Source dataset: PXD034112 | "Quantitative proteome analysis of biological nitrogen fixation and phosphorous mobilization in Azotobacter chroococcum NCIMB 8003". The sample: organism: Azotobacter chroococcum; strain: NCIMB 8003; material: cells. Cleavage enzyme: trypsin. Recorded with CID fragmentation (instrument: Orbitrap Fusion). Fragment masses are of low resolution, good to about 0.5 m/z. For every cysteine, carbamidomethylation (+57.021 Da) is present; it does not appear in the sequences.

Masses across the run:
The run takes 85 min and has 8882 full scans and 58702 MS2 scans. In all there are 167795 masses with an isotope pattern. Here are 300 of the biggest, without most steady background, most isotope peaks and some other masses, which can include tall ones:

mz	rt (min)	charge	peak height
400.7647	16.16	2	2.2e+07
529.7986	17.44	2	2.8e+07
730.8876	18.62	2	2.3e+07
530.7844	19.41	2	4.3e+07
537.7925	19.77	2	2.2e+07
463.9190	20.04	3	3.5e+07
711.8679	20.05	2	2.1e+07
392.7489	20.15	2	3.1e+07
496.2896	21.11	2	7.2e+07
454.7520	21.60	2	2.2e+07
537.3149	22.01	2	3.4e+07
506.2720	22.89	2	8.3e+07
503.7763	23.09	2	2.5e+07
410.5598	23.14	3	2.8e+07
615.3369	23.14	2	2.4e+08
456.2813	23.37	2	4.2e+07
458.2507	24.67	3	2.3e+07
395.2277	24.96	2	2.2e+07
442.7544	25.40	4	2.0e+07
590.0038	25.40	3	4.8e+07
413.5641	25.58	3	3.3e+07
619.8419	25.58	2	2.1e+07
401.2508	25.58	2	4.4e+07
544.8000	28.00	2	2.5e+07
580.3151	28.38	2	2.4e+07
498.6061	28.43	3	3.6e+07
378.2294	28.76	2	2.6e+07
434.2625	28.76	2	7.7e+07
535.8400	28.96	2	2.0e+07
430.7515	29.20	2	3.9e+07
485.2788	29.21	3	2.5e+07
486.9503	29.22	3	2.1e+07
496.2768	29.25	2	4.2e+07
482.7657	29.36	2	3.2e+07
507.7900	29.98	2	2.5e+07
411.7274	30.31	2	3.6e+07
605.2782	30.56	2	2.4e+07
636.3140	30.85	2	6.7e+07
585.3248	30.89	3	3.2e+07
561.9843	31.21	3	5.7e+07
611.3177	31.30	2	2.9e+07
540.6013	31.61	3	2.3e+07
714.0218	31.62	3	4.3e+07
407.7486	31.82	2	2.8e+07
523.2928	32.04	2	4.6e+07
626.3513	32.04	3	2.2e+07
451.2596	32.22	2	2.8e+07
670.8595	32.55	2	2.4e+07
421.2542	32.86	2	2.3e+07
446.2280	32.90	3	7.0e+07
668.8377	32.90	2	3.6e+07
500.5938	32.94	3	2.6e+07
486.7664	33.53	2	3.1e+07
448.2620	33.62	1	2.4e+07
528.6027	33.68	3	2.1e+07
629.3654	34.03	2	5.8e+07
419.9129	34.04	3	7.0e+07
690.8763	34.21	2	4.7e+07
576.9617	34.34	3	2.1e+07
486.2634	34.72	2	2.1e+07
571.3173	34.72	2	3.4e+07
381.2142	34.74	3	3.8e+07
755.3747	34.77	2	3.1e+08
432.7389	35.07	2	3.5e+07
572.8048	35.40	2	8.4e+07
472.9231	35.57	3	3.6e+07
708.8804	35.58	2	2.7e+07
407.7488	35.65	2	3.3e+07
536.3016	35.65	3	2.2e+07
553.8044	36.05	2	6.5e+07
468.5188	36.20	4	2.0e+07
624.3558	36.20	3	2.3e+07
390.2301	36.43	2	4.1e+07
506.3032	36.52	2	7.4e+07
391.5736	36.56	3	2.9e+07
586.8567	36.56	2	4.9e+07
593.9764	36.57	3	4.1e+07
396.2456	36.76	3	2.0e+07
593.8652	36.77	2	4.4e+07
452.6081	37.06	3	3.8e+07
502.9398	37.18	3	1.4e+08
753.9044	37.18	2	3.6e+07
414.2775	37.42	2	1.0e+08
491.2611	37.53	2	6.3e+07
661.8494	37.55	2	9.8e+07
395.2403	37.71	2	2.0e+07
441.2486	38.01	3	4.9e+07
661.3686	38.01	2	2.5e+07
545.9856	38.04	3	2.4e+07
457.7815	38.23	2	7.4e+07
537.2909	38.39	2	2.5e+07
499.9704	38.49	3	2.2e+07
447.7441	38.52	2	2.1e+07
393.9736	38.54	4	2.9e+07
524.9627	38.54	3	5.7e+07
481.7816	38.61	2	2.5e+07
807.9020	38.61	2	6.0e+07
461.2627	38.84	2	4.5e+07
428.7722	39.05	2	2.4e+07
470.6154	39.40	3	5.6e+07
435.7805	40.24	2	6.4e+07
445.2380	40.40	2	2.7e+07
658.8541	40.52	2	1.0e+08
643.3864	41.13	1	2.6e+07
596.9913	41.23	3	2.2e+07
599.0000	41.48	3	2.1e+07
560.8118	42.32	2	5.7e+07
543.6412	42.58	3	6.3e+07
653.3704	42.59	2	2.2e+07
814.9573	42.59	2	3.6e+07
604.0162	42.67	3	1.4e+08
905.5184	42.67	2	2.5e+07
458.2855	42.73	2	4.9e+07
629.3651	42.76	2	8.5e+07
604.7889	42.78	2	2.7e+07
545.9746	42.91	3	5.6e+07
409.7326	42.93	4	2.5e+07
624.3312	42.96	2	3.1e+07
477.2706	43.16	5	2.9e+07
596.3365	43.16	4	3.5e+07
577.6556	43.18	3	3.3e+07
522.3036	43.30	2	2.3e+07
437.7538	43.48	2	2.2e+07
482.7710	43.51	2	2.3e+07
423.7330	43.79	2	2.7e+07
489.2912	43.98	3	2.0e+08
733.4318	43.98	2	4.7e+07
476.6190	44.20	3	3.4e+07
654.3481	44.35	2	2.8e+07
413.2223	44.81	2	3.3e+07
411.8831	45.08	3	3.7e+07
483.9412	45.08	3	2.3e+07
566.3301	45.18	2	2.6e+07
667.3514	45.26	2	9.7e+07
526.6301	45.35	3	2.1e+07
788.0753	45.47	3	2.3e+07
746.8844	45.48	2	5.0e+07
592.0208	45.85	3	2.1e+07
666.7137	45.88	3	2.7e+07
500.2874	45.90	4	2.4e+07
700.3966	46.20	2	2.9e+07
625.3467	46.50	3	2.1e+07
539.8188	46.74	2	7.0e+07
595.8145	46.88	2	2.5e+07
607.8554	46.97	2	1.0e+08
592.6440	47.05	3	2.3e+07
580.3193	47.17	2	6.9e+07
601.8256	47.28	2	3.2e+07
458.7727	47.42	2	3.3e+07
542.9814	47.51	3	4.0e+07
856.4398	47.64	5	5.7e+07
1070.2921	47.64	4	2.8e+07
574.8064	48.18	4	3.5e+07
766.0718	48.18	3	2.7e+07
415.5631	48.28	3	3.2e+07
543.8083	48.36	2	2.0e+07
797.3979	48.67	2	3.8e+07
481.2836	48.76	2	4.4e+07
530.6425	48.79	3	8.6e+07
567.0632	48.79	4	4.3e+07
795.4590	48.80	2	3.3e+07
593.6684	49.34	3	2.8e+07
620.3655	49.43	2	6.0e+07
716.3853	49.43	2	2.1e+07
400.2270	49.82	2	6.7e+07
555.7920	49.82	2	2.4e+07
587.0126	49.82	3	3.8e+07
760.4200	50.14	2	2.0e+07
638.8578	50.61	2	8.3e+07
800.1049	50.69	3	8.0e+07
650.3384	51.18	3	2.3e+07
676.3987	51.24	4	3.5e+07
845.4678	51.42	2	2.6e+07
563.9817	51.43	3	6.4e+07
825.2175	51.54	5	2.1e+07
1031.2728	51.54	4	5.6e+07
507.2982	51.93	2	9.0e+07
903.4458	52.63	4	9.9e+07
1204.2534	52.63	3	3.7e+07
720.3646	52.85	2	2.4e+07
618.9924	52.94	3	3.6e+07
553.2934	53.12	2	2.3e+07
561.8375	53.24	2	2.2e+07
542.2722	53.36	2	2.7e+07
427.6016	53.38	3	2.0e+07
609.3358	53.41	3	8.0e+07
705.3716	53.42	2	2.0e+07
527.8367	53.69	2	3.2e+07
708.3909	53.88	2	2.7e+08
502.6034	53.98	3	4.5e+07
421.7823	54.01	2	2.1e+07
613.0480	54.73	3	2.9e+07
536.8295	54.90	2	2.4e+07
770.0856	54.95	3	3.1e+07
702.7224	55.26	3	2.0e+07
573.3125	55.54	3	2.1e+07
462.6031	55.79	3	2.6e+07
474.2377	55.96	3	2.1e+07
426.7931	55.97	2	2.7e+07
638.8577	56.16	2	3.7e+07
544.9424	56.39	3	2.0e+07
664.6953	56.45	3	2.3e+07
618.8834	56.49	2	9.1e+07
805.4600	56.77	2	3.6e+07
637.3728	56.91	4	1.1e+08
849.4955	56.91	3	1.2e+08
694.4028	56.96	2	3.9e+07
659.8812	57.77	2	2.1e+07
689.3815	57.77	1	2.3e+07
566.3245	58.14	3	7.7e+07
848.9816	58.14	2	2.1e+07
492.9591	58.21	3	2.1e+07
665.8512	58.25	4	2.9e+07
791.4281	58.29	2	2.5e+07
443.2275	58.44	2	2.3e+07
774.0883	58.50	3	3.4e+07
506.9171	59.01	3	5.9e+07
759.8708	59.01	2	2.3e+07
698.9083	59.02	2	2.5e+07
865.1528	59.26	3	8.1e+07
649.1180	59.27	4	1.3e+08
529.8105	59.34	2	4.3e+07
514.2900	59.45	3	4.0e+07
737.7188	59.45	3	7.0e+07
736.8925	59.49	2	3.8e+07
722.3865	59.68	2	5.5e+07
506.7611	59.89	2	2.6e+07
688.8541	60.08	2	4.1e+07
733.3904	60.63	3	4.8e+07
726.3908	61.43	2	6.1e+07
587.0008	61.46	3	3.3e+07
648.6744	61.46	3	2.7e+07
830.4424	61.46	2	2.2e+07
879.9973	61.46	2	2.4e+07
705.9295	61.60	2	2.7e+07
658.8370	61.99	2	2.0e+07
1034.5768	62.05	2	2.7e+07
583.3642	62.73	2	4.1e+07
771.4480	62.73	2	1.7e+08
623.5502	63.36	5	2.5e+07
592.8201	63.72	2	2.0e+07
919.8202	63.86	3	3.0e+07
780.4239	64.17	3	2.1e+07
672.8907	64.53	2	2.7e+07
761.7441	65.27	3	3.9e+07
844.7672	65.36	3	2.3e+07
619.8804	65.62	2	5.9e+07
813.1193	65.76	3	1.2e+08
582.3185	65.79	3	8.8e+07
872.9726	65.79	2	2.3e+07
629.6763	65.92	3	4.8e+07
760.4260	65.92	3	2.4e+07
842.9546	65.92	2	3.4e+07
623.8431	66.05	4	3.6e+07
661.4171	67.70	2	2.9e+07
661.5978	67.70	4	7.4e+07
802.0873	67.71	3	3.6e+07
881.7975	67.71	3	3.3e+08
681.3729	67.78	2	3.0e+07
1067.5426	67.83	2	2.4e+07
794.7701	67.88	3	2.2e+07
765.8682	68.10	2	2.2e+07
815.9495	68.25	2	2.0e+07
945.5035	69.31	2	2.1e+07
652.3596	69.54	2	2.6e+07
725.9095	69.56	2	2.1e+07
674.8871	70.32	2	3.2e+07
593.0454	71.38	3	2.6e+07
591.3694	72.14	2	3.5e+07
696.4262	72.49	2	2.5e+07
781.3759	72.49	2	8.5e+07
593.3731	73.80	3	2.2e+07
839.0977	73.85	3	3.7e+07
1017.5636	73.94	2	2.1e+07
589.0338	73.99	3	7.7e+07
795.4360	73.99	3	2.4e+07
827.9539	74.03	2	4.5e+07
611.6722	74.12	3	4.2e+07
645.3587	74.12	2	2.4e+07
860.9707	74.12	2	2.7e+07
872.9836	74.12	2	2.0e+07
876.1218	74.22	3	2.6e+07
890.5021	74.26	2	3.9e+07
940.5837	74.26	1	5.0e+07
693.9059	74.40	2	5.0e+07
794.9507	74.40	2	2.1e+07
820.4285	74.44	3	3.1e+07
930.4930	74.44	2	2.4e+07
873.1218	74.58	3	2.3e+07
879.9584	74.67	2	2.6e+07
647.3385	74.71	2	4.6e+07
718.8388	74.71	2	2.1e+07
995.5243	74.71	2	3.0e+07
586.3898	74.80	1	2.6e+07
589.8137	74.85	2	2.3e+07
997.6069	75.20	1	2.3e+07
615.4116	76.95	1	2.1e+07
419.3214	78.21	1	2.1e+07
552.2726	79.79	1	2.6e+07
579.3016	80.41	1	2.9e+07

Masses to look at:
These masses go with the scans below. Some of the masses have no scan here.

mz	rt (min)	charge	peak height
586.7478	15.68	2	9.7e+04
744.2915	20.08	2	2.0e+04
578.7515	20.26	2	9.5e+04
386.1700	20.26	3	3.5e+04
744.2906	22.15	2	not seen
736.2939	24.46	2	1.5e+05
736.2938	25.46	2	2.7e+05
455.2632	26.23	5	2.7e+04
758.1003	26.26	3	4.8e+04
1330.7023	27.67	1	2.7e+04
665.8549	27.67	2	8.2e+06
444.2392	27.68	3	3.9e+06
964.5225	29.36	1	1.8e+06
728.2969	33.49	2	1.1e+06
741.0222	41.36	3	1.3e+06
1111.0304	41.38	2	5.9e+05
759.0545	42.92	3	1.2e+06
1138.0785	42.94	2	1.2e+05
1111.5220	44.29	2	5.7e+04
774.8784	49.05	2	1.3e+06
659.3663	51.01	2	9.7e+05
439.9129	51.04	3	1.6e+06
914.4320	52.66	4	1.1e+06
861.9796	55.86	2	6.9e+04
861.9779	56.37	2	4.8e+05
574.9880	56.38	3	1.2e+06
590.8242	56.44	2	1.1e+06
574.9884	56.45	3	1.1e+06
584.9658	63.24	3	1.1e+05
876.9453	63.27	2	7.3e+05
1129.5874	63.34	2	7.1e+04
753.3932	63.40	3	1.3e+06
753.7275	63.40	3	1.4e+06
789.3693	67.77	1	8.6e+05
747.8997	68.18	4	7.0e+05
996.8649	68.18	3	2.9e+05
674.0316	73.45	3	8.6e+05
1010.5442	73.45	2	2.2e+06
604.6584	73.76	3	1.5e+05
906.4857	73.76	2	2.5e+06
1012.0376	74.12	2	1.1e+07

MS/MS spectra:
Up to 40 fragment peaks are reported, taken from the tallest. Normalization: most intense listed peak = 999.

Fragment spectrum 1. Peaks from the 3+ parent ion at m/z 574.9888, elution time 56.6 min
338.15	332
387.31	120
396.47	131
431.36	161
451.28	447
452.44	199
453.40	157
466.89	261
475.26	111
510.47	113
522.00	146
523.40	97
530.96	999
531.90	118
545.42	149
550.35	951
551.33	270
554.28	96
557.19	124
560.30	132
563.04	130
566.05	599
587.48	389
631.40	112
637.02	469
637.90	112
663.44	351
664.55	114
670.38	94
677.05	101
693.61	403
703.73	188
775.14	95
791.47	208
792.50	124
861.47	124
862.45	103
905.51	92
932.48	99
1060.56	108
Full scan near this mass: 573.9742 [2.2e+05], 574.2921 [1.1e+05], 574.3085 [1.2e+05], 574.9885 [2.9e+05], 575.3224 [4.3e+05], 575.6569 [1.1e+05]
ID: AAGHPQADIAQIVLYR
Confidence in the match: confident
Peak annotations:
338.15 y2
396.47 y6++
431.36 b9++
451.28 y3
466.89 b10++
530.96 b11++
550.35 y4
551.33 y4 isotope
587.48 b12++
637.02 b13++
663.44 y5
664.55 y5 isotope
693.61 b14++
775.14 b15++
791.47 y6
792.50 y6 isotope
861.47 b9
932.48 b10
1060.56 b11

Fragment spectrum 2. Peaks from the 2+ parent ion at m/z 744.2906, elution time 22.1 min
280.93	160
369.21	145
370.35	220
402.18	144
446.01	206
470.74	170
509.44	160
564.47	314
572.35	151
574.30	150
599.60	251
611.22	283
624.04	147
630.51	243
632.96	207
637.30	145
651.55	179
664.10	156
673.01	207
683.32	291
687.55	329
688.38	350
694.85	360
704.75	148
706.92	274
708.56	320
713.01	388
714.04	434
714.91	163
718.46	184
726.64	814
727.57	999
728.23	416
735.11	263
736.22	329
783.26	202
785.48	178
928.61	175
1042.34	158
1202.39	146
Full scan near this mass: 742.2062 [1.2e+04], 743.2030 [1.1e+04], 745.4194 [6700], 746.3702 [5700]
ID: EGVCGSDGM[Oxidation]NM[Oxidation]NGK
Confidence in the match: fairly confident
Peak annotations:
446.01 b4
572.35 b6-H2O
651.55 y12++
735.11 p-H2O++
736.22 p-NH3++
783.26 y7
1042.34 y10
1202.39 y11

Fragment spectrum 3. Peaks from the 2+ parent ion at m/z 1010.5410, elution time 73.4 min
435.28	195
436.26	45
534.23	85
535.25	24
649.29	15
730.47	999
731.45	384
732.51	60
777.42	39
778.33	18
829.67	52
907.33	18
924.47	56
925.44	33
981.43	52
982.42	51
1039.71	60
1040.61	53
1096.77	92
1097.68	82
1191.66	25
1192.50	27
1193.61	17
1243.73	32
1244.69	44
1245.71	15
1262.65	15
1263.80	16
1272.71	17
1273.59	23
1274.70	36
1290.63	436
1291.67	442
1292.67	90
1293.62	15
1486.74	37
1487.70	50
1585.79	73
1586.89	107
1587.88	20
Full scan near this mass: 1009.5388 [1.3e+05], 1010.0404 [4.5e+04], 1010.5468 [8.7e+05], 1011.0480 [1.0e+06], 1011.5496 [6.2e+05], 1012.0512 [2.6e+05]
ID: VYQEEQFGPLVPVVPYR
Confidence in the match: confident
Peak annotations:
435.28 y3
436.26 y3 isotope
534.23 y4
535.25 y4 isotope
649.29 b5
730.47 y6
731.45 y6 isotope
777.42 b6
778.33 b6 isotope
829.67 y7
907.33 b7-NH3
924.47 b7
925.44 b7 isotope
981.43 b8
1039.71 y9
1096.77 y10
1191.66 b10
1243.73 y11
1272.71 b11-H2O
1273.59 b11-NH3
1290.63 b11
1291.67 b11 isotope
1486.74 b13
1585.79 b14

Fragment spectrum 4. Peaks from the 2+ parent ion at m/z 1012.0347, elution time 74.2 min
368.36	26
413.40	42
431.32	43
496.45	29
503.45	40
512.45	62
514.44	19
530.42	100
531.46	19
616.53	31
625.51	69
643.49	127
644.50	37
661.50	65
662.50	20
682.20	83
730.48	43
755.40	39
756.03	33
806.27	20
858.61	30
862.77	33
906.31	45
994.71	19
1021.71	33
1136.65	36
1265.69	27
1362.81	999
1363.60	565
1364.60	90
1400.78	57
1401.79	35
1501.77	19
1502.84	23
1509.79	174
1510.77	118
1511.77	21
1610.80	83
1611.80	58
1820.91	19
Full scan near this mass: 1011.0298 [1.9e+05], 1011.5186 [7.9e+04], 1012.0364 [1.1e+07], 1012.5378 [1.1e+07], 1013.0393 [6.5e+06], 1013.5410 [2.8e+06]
ID: VLSLTFPEDYQNLDLAGK
Confidence in the match: confident
Peak annotations:
413.40 b4
496.45 b5-H2O
503.45 y5
514.44 b5
616.53 y6
643.49 b6-H2O
661.50 b6
662.50 b6 isotope
682.20 y12++
730.48 y7
755.40 y13++
806.27 y14++
858.61 y8
862.77 y15++
906.31 y16++
1021.71 y9
1136.65 y10
1265.69 y11
1362.81 y12
1502.84 b13-H2O
1509.79 y13
1510.77 y13 isotope
1610.80 y14
1611.80 y14 isotope

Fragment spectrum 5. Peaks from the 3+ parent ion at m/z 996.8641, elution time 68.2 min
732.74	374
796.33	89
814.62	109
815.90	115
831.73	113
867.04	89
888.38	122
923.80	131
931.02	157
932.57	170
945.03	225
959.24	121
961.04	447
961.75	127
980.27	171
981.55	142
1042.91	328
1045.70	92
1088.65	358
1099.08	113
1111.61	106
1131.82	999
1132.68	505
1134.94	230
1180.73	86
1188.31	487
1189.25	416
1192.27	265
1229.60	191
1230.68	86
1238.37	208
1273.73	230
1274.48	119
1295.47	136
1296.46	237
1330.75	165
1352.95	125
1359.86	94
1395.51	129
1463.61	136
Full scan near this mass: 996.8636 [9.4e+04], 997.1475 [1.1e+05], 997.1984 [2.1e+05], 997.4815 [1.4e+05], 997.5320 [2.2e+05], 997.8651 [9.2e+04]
ID: AQSLDVLSSQANIAGYKAVMLAANHYPR
Confidence in the match: fairly confident
Peak annotations:
796.33 b8-H2O or y14++
814.62 b8
831.73 y15++
888.38 y16++
945.03 y17++
959.24 b19++
1131.82 y21++
1188.31 y22++
1295.47 y24++
1395.51 y26++

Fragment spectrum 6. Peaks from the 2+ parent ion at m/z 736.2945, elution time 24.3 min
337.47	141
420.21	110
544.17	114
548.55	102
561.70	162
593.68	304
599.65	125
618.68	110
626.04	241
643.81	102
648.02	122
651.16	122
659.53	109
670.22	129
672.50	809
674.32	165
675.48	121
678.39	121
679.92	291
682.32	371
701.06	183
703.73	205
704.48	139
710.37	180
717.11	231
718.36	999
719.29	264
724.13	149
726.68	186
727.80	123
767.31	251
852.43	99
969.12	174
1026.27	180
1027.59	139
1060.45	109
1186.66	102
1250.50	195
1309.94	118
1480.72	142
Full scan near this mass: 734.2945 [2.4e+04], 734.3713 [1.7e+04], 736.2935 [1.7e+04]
ID: EGVCGSDGM[Oxidation]NMNGK
Confidence in the match: tentative
Alternative assignments: EGVCGSDGMNM[Oxidation]NGK (tentative)
Positional isomers that this scan does not fully resolve.
Peak annotations (top candidate):
593.68 y11++
710.37 y6
767.31 y7
969.12 y9
1026.27 y10
1250.50 b12-H2O

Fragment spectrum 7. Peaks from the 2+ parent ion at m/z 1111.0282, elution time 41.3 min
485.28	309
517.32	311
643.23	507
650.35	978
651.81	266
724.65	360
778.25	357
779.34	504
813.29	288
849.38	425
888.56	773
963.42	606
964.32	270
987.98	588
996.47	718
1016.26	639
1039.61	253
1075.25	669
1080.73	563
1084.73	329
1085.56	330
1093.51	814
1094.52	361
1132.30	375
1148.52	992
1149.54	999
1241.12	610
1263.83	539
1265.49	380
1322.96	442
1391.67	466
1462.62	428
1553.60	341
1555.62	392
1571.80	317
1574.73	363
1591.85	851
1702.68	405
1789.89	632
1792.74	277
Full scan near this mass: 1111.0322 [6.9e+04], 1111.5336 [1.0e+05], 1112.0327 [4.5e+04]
ID: TEQASNGAAQDGQNAQFSLQR
Confidence in the match: fairly confident
Peak annotations:
517.32 b5
650.35 y5
778.25 y6
813.29 b9-NH3
849.38 y7
963.42 y8
964.32 y8 isotope
1148.52 y10
1391.67 y12
1462.62 y13
1553.60 b16-H2O

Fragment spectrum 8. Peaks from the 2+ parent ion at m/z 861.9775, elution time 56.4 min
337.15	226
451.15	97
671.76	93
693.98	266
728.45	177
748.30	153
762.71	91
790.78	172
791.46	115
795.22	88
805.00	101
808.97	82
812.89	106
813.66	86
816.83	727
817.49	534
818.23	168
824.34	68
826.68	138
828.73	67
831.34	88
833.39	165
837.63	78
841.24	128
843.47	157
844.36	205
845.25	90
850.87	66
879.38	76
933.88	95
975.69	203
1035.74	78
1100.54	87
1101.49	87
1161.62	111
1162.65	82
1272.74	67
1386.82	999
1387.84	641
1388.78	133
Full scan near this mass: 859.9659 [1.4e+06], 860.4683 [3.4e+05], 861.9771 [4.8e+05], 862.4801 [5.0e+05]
ID: AAGHPQADIAQIVLYR
Confidence in the match: confident
Peak annotations:
337.15 b4
451.15 y3
693.98 y12++
748.30 b8
762.71 y13++
791.46 y6
817.49 y15-H2O++
826.68 y15++
833.39 a9
843.47 b9-H2O
844.36 b9-NH3
845.25 b9-NH3 isotope
975.69 y8
1161.62 y10
1162.65 y10 isotope
1386.82 y12
1387.84 y12 isotope

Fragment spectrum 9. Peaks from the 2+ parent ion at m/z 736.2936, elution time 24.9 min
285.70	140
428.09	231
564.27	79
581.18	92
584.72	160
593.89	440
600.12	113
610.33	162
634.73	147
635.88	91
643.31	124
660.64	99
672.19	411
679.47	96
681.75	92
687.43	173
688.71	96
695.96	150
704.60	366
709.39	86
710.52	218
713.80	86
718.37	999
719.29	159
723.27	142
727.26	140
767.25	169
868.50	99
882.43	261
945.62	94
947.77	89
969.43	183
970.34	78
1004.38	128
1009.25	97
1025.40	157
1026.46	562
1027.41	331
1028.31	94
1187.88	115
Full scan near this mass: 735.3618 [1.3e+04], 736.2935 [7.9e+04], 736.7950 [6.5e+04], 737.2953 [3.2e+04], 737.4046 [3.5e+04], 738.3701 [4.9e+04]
Relative to scan 2, the neutral mass is about 15.99 Da lighter. Shifted by that mass, divided by the ion's charge: that scan's y7 to 767.25, y10 to 1026.46, y12++ to 643.31.
ID: EGVCGSDGM[Oxidation]NMNGK
Confidence in the match: tentative
Alternative assignments: EGVCGSDGMNM[Oxidation]NGK (tentative)
Positional isomers that this scan does not fully resolve.
Peak annotations (top candidate):
428.09 b4-H2O
593.89 y11++
643.31 y12++
672.19 y13++
687.43 b7-H2O
710.52 y6
727.26 p-H2O++
767.25 y7
882.43 y8
969.43 y9
970.34 y9 isotope
1026.46 y10
1027.41 y10 isotope

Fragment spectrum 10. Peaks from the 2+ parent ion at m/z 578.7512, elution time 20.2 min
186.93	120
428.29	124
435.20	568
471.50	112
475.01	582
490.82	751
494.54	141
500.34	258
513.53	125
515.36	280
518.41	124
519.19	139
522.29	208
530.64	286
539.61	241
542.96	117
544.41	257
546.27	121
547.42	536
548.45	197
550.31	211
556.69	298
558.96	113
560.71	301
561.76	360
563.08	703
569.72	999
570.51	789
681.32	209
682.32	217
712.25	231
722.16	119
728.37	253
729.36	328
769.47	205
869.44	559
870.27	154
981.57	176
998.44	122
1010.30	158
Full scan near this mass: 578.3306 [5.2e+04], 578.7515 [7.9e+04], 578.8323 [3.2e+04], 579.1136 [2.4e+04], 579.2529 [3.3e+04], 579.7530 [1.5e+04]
ID: TGEGMMDCKK
Confidence in the match: confident
Peak annotations:
435.20 y3
550.31 y4
569.72 p-H2O++
681.32 y5
722.16 b7
869.44 y7
870.27 y7 isotope
998.44 y8
1010.30 b9

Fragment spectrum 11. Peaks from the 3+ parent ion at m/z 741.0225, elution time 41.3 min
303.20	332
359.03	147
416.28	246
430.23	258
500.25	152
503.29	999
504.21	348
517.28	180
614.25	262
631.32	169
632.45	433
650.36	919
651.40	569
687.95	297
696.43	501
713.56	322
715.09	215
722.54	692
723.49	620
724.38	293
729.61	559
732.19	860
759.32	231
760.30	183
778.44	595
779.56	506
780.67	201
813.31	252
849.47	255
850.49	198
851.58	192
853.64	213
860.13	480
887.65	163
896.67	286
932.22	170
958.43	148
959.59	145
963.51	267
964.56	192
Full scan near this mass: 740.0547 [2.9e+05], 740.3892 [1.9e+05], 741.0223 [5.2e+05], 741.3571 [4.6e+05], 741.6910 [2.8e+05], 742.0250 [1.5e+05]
The same neutral mass as scan 7, at another charge and at about the same time. Shared peaks include that scan's b5, y5, y6, y7 and y8.
ID: TEQASNGAAQDGQNAQFSLQR
Confidence in the match: confident
Peak annotations:
303.20 y2
416.28 y3
430.23 b4
500.25 b5-NH3
503.29 y4
504.21 y4 isotope
517.28 b5
614.25 b6-NH3
631.32 b6
632.45 y11++
650.36 y5
696.43 y12++
713.56 b15-H2O++
722.54 b15++
732.19 y13++
759.32 b8
778.44 y6
813.31 b9-NH3
849.47 y7
860.13 b17++
896.67 y17++
932.22 y18++
958.43 b10
963.51 y8
964.56 y8 isotope

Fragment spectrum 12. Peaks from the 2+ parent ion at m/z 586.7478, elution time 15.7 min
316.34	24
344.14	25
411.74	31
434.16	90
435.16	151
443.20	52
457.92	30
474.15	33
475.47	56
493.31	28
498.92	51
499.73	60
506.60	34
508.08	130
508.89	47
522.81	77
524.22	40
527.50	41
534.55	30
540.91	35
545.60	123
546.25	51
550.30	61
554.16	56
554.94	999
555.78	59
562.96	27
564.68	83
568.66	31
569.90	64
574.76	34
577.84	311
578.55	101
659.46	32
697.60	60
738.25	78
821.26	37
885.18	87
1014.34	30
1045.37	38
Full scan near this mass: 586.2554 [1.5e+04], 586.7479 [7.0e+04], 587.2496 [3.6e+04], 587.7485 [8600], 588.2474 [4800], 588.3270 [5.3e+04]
ID: TGEGM[Oxidation]MDCKK
Confidence in the match: tentative
Alternative assignments: TGEGMM[Oxidation]DCKK (tentative)
Positional isomers that this scan does not fully resolve.
Peak annotations (top candidate):
434.16 y7-H2O++
435.16 y3
443.20 y7++
474.15 b5-H2O
508.08 y8++
550.30 y4
577.84 p-H2O++
578.55 p-NH3++
738.25 b7
885.18 y7
1014.34 y8

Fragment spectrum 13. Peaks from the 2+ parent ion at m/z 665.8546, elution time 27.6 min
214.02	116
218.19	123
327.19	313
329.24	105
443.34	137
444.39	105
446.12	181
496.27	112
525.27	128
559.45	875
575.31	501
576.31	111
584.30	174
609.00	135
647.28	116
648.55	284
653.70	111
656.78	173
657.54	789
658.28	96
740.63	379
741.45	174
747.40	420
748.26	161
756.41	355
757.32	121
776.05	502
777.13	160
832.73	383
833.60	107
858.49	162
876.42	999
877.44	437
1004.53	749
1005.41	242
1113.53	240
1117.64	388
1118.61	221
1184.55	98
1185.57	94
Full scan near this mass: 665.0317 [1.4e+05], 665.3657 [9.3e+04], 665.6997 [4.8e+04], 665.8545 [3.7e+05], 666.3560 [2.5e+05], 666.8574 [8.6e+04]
ID: NVLKEGDEVEAK
Confidence in the match: confident
Peak annotations:
214.02 b2
218.19 y2
327.19 b3
329.24 y3-H2O
443.34 b8++
559.45 y10++
575.31 y5
576.31 y5 isotope
584.30 b5
609.00 y11++
656.78 p-H2O++
747.40 y7
748.26 y7 isotope
756.41 b7
757.32 b7 isotope
858.49 y8-H2O
876.42 y8
877.44 y8 isotope
1004.53 y9
1005.41 y9 isotope
1113.53 b10
1117.64 y10
1118.61 y10 isotope
1184.55 b11

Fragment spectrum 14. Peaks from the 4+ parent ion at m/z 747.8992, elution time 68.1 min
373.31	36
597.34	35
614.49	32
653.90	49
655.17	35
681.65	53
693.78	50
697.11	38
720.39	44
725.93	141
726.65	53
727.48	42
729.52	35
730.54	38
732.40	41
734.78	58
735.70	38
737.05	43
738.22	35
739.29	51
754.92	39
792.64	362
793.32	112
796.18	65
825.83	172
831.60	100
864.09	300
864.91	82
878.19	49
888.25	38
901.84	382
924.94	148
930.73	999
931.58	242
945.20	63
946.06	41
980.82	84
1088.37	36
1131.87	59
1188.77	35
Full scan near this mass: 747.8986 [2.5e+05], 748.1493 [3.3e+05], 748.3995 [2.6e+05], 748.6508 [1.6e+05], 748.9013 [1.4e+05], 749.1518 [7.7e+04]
The same neutral mass as scan 5, at another charge and at about the same time. The peaks in common include that scan's y15++, y16++, y17++ and y21++.
ID: AQSLDVLSSQANIAGYKAVMLAANHYPR
Confidence in the match: fairly confident
Peak annotations:
597.34 b6-NH3
614.49 b6
725.93 y20+++
739.29 y6-H2O
792.64 y22+++
825.83 y23+++
831.60 y15++
864.09 y24+++
888.25 y16++
901.84 y25+++
924.94 y26-NH3+++ or y26-H2O+++
930.73 y26+++
945.20 y17++
980.82 y18++
1088.37 y20++
1131.87 y21++

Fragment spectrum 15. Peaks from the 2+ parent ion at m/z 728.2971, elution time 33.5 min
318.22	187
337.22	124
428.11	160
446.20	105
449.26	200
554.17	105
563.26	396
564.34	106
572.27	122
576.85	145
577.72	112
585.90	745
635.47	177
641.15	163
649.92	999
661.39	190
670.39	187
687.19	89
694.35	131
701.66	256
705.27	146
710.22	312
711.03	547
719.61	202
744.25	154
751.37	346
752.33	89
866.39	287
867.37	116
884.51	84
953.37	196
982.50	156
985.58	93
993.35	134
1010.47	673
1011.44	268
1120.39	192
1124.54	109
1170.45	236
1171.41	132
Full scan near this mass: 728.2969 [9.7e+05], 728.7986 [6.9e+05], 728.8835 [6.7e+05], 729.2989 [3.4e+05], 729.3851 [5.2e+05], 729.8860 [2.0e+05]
Compared with scan 2, this peptide measures about 31.99 Da lighter. The peaks in common include scan 2's b4. Moved by the same mass, divided by the ion's charge: scan 2's y7 to 751.37, y10 to 1010.47, y11 to 1170.45, y12++ to 635.47.
ID: EGVCGSDGMNMNGK
Confidence in the match: confident
Peak annotations:
318.22 y3
428.11 b4-H2O
446.20 b4
449.26 y4
563.26 y5
564.34 y5 isotope
572.27 b6-H2O
585.90 y11++
635.47 y12++
687.19 b7-H2O
694.35 y6
705.27 b7
719.61 p-H2O++
744.25 b8-H2O
751.37 y7
752.33 y7 isotope
866.39 y8
867.37 y8 isotope
953.37 y9
1010.47 y10
1011.44 y10 isotope
1120.39 b11-H2O
1170.45 y11
1171.41 y11 isotope

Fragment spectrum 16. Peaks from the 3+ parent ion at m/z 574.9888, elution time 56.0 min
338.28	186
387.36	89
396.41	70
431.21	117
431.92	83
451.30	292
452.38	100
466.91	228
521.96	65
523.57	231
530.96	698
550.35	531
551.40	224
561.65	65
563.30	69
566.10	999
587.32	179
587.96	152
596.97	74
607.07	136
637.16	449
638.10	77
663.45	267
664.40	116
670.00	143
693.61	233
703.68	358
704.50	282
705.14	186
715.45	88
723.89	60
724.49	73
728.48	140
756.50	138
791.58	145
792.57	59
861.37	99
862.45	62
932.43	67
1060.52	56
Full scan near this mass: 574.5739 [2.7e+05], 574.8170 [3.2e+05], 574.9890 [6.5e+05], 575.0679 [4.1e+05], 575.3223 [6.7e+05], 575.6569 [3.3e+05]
The same precursor as scan 1. The peaks in common include scan 1's b13++, b14++, y2, y3, y4, y5, y6 and y6++.
ID: AAGHPQADIAQIVLYR
Confidence in the match: fairly confident
Peak annotations:
338.28 y2
396.41 y6++
431.21 b9++
451.30 y3
452.38 y3 isotope
466.91 b10++
530.96 b11++
550.35 y4
551.40 y4 isotope
587.32 b12++
637.16 b13++
663.45 y5
664.40 y5 isotope
693.61 b14++
791.58 y6
792.57 y6 isotope
861.37 b9
932.43 b10
1060.52 b11

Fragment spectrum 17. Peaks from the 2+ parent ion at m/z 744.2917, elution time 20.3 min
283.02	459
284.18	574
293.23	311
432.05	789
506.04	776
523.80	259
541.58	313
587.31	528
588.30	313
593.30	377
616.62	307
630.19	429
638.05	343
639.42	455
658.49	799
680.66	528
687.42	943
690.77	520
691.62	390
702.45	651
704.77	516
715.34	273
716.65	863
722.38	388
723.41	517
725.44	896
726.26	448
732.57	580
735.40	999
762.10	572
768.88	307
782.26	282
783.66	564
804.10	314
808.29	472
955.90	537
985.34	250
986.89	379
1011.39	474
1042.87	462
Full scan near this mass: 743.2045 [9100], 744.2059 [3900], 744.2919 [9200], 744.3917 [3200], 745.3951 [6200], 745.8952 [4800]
ID: EGVCGSDGM[Oxidation]NM[Oxidation]NGK
Confidence in the match: fairly confident
Peak annotations:
735.40 p-H2O++
762.10 b8
985.34 y9

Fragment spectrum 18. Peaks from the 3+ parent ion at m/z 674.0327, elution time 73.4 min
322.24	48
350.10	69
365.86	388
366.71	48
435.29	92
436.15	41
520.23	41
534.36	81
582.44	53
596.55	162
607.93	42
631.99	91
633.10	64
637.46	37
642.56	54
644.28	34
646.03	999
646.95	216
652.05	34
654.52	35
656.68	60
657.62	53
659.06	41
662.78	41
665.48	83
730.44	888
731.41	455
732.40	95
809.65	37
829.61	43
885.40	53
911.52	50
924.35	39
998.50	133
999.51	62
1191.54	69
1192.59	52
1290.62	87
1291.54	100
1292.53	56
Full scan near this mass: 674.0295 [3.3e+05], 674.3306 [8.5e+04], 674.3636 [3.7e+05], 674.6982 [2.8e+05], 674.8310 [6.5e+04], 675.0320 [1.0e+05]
Same neutral mass as scan 3, in a different charge state and at about the same time. Recurring here: that scan's b7, b10, b11, y3, y4, y6 and y7.
ID: VYQEEQFGPLVPVVPYR
Confidence in the match: fairly confident
Peak annotations:
365.86 y6++
435.29 y3
520.23 b4
534.36 y4
596.55 b10++
646.03 b11++
730.44 y6
731.41 y6 isotope
829.61 y7
924.35 b7
1191.54 b10
1192.59 b10 isotope
1290.62 b11

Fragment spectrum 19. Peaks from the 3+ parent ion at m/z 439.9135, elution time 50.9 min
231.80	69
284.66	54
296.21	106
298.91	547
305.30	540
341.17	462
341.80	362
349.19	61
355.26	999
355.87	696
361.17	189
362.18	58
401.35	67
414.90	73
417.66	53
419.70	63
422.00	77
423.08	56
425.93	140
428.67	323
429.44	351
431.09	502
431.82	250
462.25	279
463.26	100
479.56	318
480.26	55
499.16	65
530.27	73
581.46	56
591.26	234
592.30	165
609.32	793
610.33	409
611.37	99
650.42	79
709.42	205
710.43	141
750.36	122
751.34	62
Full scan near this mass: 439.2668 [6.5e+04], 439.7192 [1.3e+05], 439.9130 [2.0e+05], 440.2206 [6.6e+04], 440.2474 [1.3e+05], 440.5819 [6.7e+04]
ID: GRVWPIFTGER
Confidence in the match: confident
Peak annotations:
231.80 y4++
296.21 b3-NH3 or y5-H2O++
298.91 b5++
305.30 y5++
355.26 b6++
361.17 y3
362.18 y3 isotope
401.35 y7-H2O++
428.67 b7++
462.25 y4
463.26 y4 isotope
479.56 b8++
591.26 y5-H2O
609.32 y5
610.33 y5 isotope
709.42 b6

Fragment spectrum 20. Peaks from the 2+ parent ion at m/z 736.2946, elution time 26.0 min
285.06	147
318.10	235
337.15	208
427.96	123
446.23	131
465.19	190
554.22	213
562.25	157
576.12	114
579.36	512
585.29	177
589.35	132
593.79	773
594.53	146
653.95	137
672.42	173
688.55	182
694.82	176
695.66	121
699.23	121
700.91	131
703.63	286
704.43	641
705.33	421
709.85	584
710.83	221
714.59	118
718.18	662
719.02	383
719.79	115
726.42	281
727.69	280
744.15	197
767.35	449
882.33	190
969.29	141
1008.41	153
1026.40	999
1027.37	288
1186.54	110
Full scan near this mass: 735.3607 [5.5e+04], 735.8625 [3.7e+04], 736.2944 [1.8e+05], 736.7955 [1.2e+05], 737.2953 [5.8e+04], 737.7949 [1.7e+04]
Against scan 2, the neutral mass is about 15.99 Da lighter. The peaks in common include that scan's b4. Shifted by that mass: that scan's y7 to 767.35, y10 to 1026.40, y11 to 1186.54.
ID: EGVCGSDGMNM[Oxidation]NGK
Confidence in the match: confident
Peak annotations:
318.10 y3
427.96 b4-H2O
446.23 b4
465.19 y4
562.25 a6 or y5-NH3
579.36 y5
593.79 y11++
744.15 b8-H2O
767.35 y7
882.33 y8
969.29 y9
1008.41 y10-H2O
1026.40 y10
1027.37 y10 isotope
1186.54 y11

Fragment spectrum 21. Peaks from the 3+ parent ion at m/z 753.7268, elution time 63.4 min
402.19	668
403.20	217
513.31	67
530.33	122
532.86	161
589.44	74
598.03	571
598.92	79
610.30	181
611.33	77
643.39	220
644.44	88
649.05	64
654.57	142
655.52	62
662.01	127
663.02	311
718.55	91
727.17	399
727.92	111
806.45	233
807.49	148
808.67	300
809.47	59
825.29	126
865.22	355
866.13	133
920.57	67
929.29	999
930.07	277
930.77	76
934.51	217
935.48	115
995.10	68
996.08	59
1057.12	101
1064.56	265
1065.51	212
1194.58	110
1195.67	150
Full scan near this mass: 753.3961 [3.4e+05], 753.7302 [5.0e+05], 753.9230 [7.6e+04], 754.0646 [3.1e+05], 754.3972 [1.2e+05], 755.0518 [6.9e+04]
ID: RLPQDPWGNPYQYLQPGTK picked at isotope +1
Confidence in the match: fairly confident
Alternative assignments: RLPQDPWGN[Deamidated]PYQYLQPGTK (doubtful)
The extra dalton could be deamidation or an isotope peak.
Peak annotations (top candidate):
402.19 y4
403.20 y4 isotope
513.31 y5-NH3
530.33 y5
532.86 b9++
598.03 y10++
610.30 b5
611.33 b5 isotope
643.39 y6
644.44 y6 isotope
663.02 b11++
727.17 b12++
806.45 y7
807.49 y7 isotope
808.67 b13++
825.29 y14++
865.22 b14++
929.29 b15++
934.51 y8
935.48 y8 isotope
995.10 y17++
1064.56 b9
1065.51 b9 isotope
1194.58 y10

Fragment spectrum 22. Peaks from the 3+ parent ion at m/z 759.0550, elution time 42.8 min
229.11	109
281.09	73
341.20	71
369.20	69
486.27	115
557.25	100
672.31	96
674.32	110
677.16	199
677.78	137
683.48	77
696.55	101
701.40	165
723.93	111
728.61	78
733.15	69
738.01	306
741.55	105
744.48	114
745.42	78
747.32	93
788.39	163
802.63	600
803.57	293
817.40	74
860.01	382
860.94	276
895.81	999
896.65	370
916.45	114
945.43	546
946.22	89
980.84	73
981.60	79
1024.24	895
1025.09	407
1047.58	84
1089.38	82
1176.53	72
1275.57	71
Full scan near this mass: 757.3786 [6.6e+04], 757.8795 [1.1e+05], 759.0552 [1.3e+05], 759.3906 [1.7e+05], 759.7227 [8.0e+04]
ID: VESAVADPDSAASVQPAYVDRK
Confidence in the match: fairly confident
Peak annotations:
229.11 b2
369.20 b4-H2O
486.27 b5
557.25 b6 or b12++
672.31 b7
677.16 y20-H2O+++
696.55 y13++
802.63 y15++
860.01 y16++
895.81 y17++
945.43 y18++
980.84 y19++
1024.24 y20++

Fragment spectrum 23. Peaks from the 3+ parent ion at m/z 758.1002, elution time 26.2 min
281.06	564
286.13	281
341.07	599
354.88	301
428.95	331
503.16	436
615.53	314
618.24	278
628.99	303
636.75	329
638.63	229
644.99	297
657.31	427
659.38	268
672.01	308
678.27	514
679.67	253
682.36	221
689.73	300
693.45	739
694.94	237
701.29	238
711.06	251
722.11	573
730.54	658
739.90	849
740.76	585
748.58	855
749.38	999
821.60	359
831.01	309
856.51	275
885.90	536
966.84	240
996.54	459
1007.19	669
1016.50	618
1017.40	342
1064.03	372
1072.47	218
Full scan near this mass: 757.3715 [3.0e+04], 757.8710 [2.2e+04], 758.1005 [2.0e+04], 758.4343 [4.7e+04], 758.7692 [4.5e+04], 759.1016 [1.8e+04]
ID: LKVYKGAVHPHTAQQPQELK
Confidence in the match: fairly confident
Peak annotations:
341.07 b3
628.99 b17+++
638.63 y11++ or y17-H2O+++
644.99 y17+++
966.84 y17++
996.54 b9
1007.19 b18++
1016.50 y18++
1064.03 b19++

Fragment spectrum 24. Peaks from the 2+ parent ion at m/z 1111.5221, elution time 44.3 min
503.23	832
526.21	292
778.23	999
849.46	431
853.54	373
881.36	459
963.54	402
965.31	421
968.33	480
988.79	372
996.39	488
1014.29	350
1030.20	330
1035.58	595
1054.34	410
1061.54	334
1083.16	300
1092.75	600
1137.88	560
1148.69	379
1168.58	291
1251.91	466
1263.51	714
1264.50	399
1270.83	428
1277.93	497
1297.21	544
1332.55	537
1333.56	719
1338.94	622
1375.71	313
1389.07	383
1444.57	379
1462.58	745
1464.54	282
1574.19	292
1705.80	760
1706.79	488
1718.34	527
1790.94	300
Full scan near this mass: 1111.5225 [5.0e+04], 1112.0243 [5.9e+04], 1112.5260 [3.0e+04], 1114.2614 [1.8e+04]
Against scan 11, the neutral mass is about 0.98 Da heavier. The peaks in common include scan 11's y4, y6, y7 and y8.
ID: TEQASN[Deamidated]GAAQDGQNAQFSLQR
Confidence in the match: leaning
Peak annotations:
503.23 y4
778.23 y6
849.46 y7
853.54 y16++
963.54 y8
996.39 y19++
1148.69 y10
1263.51 y11
1264.50 y11 isotope
1444.57 b15
1462.58 y13
1705.80 y16
1706.79 y16 isotope

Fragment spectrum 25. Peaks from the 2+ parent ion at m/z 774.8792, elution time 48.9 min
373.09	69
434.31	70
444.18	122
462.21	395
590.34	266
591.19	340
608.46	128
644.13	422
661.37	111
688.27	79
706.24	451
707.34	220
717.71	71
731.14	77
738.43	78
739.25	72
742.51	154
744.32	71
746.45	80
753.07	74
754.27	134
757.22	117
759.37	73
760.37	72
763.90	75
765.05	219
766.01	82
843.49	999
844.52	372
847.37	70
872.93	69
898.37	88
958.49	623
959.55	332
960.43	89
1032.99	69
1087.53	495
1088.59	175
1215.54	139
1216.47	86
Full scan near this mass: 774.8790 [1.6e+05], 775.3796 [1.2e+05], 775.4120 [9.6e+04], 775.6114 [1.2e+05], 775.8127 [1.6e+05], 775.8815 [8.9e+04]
ID: DFAGAEDPGVQSVTR
Confidence in the match: confident
Peak annotations:
373.09 b4-H2O
434.31 a5
444.18 b5-H2O
462.21 b5 or y4
590.34 y5
591.19 b6
608.46 y12++
644.13 y13++
688.27 b7-H2O
706.24 b7
707.34 b7 isotope
746.45 y7
843.49 y8
844.52 y8 isotope
958.49 y9
959.55 y9 isotope
1087.53 y10
1088.59 y10 isotope
1215.54 y12
1216.47 y12 isotope

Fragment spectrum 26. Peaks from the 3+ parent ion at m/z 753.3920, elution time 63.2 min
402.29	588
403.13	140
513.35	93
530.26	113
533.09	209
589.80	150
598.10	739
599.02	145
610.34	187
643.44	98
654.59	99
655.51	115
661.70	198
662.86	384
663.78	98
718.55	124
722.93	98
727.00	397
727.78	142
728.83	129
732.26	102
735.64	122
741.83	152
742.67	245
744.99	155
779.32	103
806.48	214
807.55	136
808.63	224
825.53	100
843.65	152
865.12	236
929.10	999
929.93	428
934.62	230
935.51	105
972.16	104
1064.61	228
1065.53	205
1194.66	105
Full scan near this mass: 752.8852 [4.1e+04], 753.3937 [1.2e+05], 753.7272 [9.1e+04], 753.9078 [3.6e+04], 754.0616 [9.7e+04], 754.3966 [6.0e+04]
ID: RLPQDPWGNPYQYLQPGTK
Confidence in the match: fairly confident
Peak annotations:
402.29 y4
403.13 y4 isotope
513.35 y5-NH3
530.26 y5
533.09 b9++
598.10 y10++
610.34 b5
643.44 y6
662.86 b11++
727.00 b12++
806.48 y7
807.55 y7 isotope
808.63 b13++
865.12 b14++
929.10 b15++
934.62 y8
935.51 y8 isotope
1064.61 b9
1194.66 y10

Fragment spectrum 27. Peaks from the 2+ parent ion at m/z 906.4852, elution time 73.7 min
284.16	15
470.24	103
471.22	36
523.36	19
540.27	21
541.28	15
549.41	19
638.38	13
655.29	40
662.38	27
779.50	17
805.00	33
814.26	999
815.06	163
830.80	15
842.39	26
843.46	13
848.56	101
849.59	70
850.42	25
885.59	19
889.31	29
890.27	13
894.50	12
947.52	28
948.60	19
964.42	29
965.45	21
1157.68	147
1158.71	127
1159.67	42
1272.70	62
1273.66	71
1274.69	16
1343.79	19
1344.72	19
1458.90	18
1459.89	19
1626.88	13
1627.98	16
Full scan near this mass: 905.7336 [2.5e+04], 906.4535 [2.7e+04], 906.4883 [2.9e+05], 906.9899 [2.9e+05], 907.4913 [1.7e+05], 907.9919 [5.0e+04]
ID: NAPADADPLVSVLETTAK
Confidence in the match: confident
Peak annotations:
540.27 b6
655.29 b7
662.38 y6
805.00 y16-H2O++
814.26 y16++
848.56 y8
964.42 b10
965.45 b10 isotope
1157.68 y11
1158.71 y11 isotope
1272.70 y12

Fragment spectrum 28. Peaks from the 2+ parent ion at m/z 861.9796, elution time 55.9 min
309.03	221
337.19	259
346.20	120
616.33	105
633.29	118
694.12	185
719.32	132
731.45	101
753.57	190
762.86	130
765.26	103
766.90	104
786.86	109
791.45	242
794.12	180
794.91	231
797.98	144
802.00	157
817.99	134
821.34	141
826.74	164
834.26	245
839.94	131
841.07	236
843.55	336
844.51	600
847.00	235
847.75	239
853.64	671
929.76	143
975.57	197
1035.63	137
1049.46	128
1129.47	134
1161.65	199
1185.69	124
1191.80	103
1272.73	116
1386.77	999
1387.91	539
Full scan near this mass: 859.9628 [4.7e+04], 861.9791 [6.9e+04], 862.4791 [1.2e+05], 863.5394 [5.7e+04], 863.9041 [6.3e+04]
The same precursor as scan 8. Recurring here: scan 8's b4, y6, y8, y10, y12, y12++, y13++ and y15++.
ID: AAGHPQADIAQIVLYR
Confidence in the match: confident
Peak annotations:
337.19 b4
616.33 b7-NH3
633.29 b7
694.12 y12++
753.57 y13-H2O++
762.86 y13++
791.45 y6
826.74 y15++
844.51 y7-H2O
975.57 y8
1161.65 y10
1272.73 b13 or y11-NH3
1386.77 y12
1387.91 y12 isotope

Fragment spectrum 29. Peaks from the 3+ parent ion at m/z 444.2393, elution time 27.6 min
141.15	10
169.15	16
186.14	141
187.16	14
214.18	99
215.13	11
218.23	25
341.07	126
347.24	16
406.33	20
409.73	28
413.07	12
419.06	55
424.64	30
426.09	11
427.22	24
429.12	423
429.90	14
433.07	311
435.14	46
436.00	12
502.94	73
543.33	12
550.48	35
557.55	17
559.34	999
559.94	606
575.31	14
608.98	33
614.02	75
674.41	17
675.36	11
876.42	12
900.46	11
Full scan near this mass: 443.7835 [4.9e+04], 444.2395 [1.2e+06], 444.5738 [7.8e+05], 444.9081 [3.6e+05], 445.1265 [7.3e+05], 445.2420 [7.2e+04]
Same neutral mass as scan 13, at another charge and at about the same time. Recurring here: that scan's b2, y2, y8, y10++ and y11++.
ID: NVLKEGDEVEAK
Confidence in the match: confident
Peak annotations:
186.14 a2
214.18 b2
218.23 y2
502.94 y9++
550.48 y10-H2O++
559.34 y10++
608.98 y11++
876.42 y8

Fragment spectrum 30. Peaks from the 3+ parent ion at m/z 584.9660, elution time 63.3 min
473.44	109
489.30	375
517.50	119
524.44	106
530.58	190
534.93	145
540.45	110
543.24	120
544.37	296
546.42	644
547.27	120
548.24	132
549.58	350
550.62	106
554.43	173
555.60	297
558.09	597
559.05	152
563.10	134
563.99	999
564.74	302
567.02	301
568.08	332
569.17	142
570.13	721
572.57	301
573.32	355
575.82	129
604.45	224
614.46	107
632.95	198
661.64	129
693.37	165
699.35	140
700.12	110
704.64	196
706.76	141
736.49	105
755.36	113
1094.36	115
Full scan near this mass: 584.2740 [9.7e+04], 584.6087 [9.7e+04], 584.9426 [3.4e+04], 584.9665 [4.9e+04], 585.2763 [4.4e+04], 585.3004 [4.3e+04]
ID: AYDMVLNGTELGGGSIR
Confidence in the match: fairly confident
Peak annotations:
489.30 y5
546.42 y6
547.27 y6 isotope
548.24 b10++
604.45 b11++
632.95 b12++
661.64 b13++
693.37 b6
1094.36 b10

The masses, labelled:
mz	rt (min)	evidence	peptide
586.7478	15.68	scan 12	TGEGM[Oxidation]MDCKK (site uncertain)
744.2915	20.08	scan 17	EGVCGSDGM[Oxidation]NM[Oxidation]NGK
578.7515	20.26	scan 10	TGEGMMDCKK
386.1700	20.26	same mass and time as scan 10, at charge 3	TGEGMMDCKK
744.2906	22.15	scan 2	EGVCGSDGM[Oxidation]NM[Oxidation]NGK
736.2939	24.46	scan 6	EGVCGSDGM[Oxidation]NMNGK (site uncertain)
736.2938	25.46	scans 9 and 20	EGVCGSDGMNM[Oxidation]NGK
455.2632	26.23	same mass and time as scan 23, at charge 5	LKVYKGAVHPHTAQQPQELK
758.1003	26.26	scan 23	LKVYKGAVHPHTAQQPQELK
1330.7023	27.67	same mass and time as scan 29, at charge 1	NVLKEGDEVEAK
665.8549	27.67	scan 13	NVLKEGDEVEAK
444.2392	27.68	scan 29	NVLKEGDEVEAK
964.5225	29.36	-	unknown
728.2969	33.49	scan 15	EGVCGSDGMNMNGK
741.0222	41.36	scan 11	TEQASNGAAQDGQNAQFSLQR
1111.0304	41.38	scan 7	TEQASNGAAQDGQNAQFSLQR
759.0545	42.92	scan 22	VESAVADPDSAASVQPAYVDRK
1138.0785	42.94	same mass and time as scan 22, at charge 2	VESAVADPDSAASVQPAYVDRK
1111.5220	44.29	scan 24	TEQASN[Deamidated]GAAQDGQNAQFSLQR (uncertain)
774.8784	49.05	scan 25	DFAGAEDPGVQSVTR
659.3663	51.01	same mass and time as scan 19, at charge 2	GRVWPIFTGER
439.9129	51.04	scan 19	GRVWPIFTGER
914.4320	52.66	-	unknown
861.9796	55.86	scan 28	AAGHPQADIAQIVLYR
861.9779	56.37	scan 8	AAGHPQADIAQIVLYR
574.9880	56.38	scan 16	AAGHPQADIAQIVLYR
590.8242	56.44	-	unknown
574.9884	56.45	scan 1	AAGHPQADIAQIVLYR
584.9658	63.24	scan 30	AYDMVLNGTELGGGSIR
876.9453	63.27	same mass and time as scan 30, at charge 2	AYDMVLNGTELGGGSIR
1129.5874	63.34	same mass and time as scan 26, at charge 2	RLPQDPWGNPYQYLQPGTK
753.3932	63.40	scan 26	RLPQDPWGNPYQYLQPGTK
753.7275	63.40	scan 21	RLPQDPWGNPYQYLQPGTK picked at isotope +1
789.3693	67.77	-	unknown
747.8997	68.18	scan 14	AQSLDVLSSQANIAGYKAVMLAANHYPR
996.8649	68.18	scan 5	AQSLDVLSSQANIAGYKAVMLAANHYPR
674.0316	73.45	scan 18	VYQEEQFGPLVPVVPYR
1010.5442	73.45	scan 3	VYQEEQFGPLVPVVPYR
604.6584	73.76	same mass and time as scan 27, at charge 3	NAPADADPLVSVLETTAK
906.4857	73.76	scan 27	NAPADADPLVSVLETTAK
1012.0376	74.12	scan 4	VLSLTFPEDYQNLDLAGK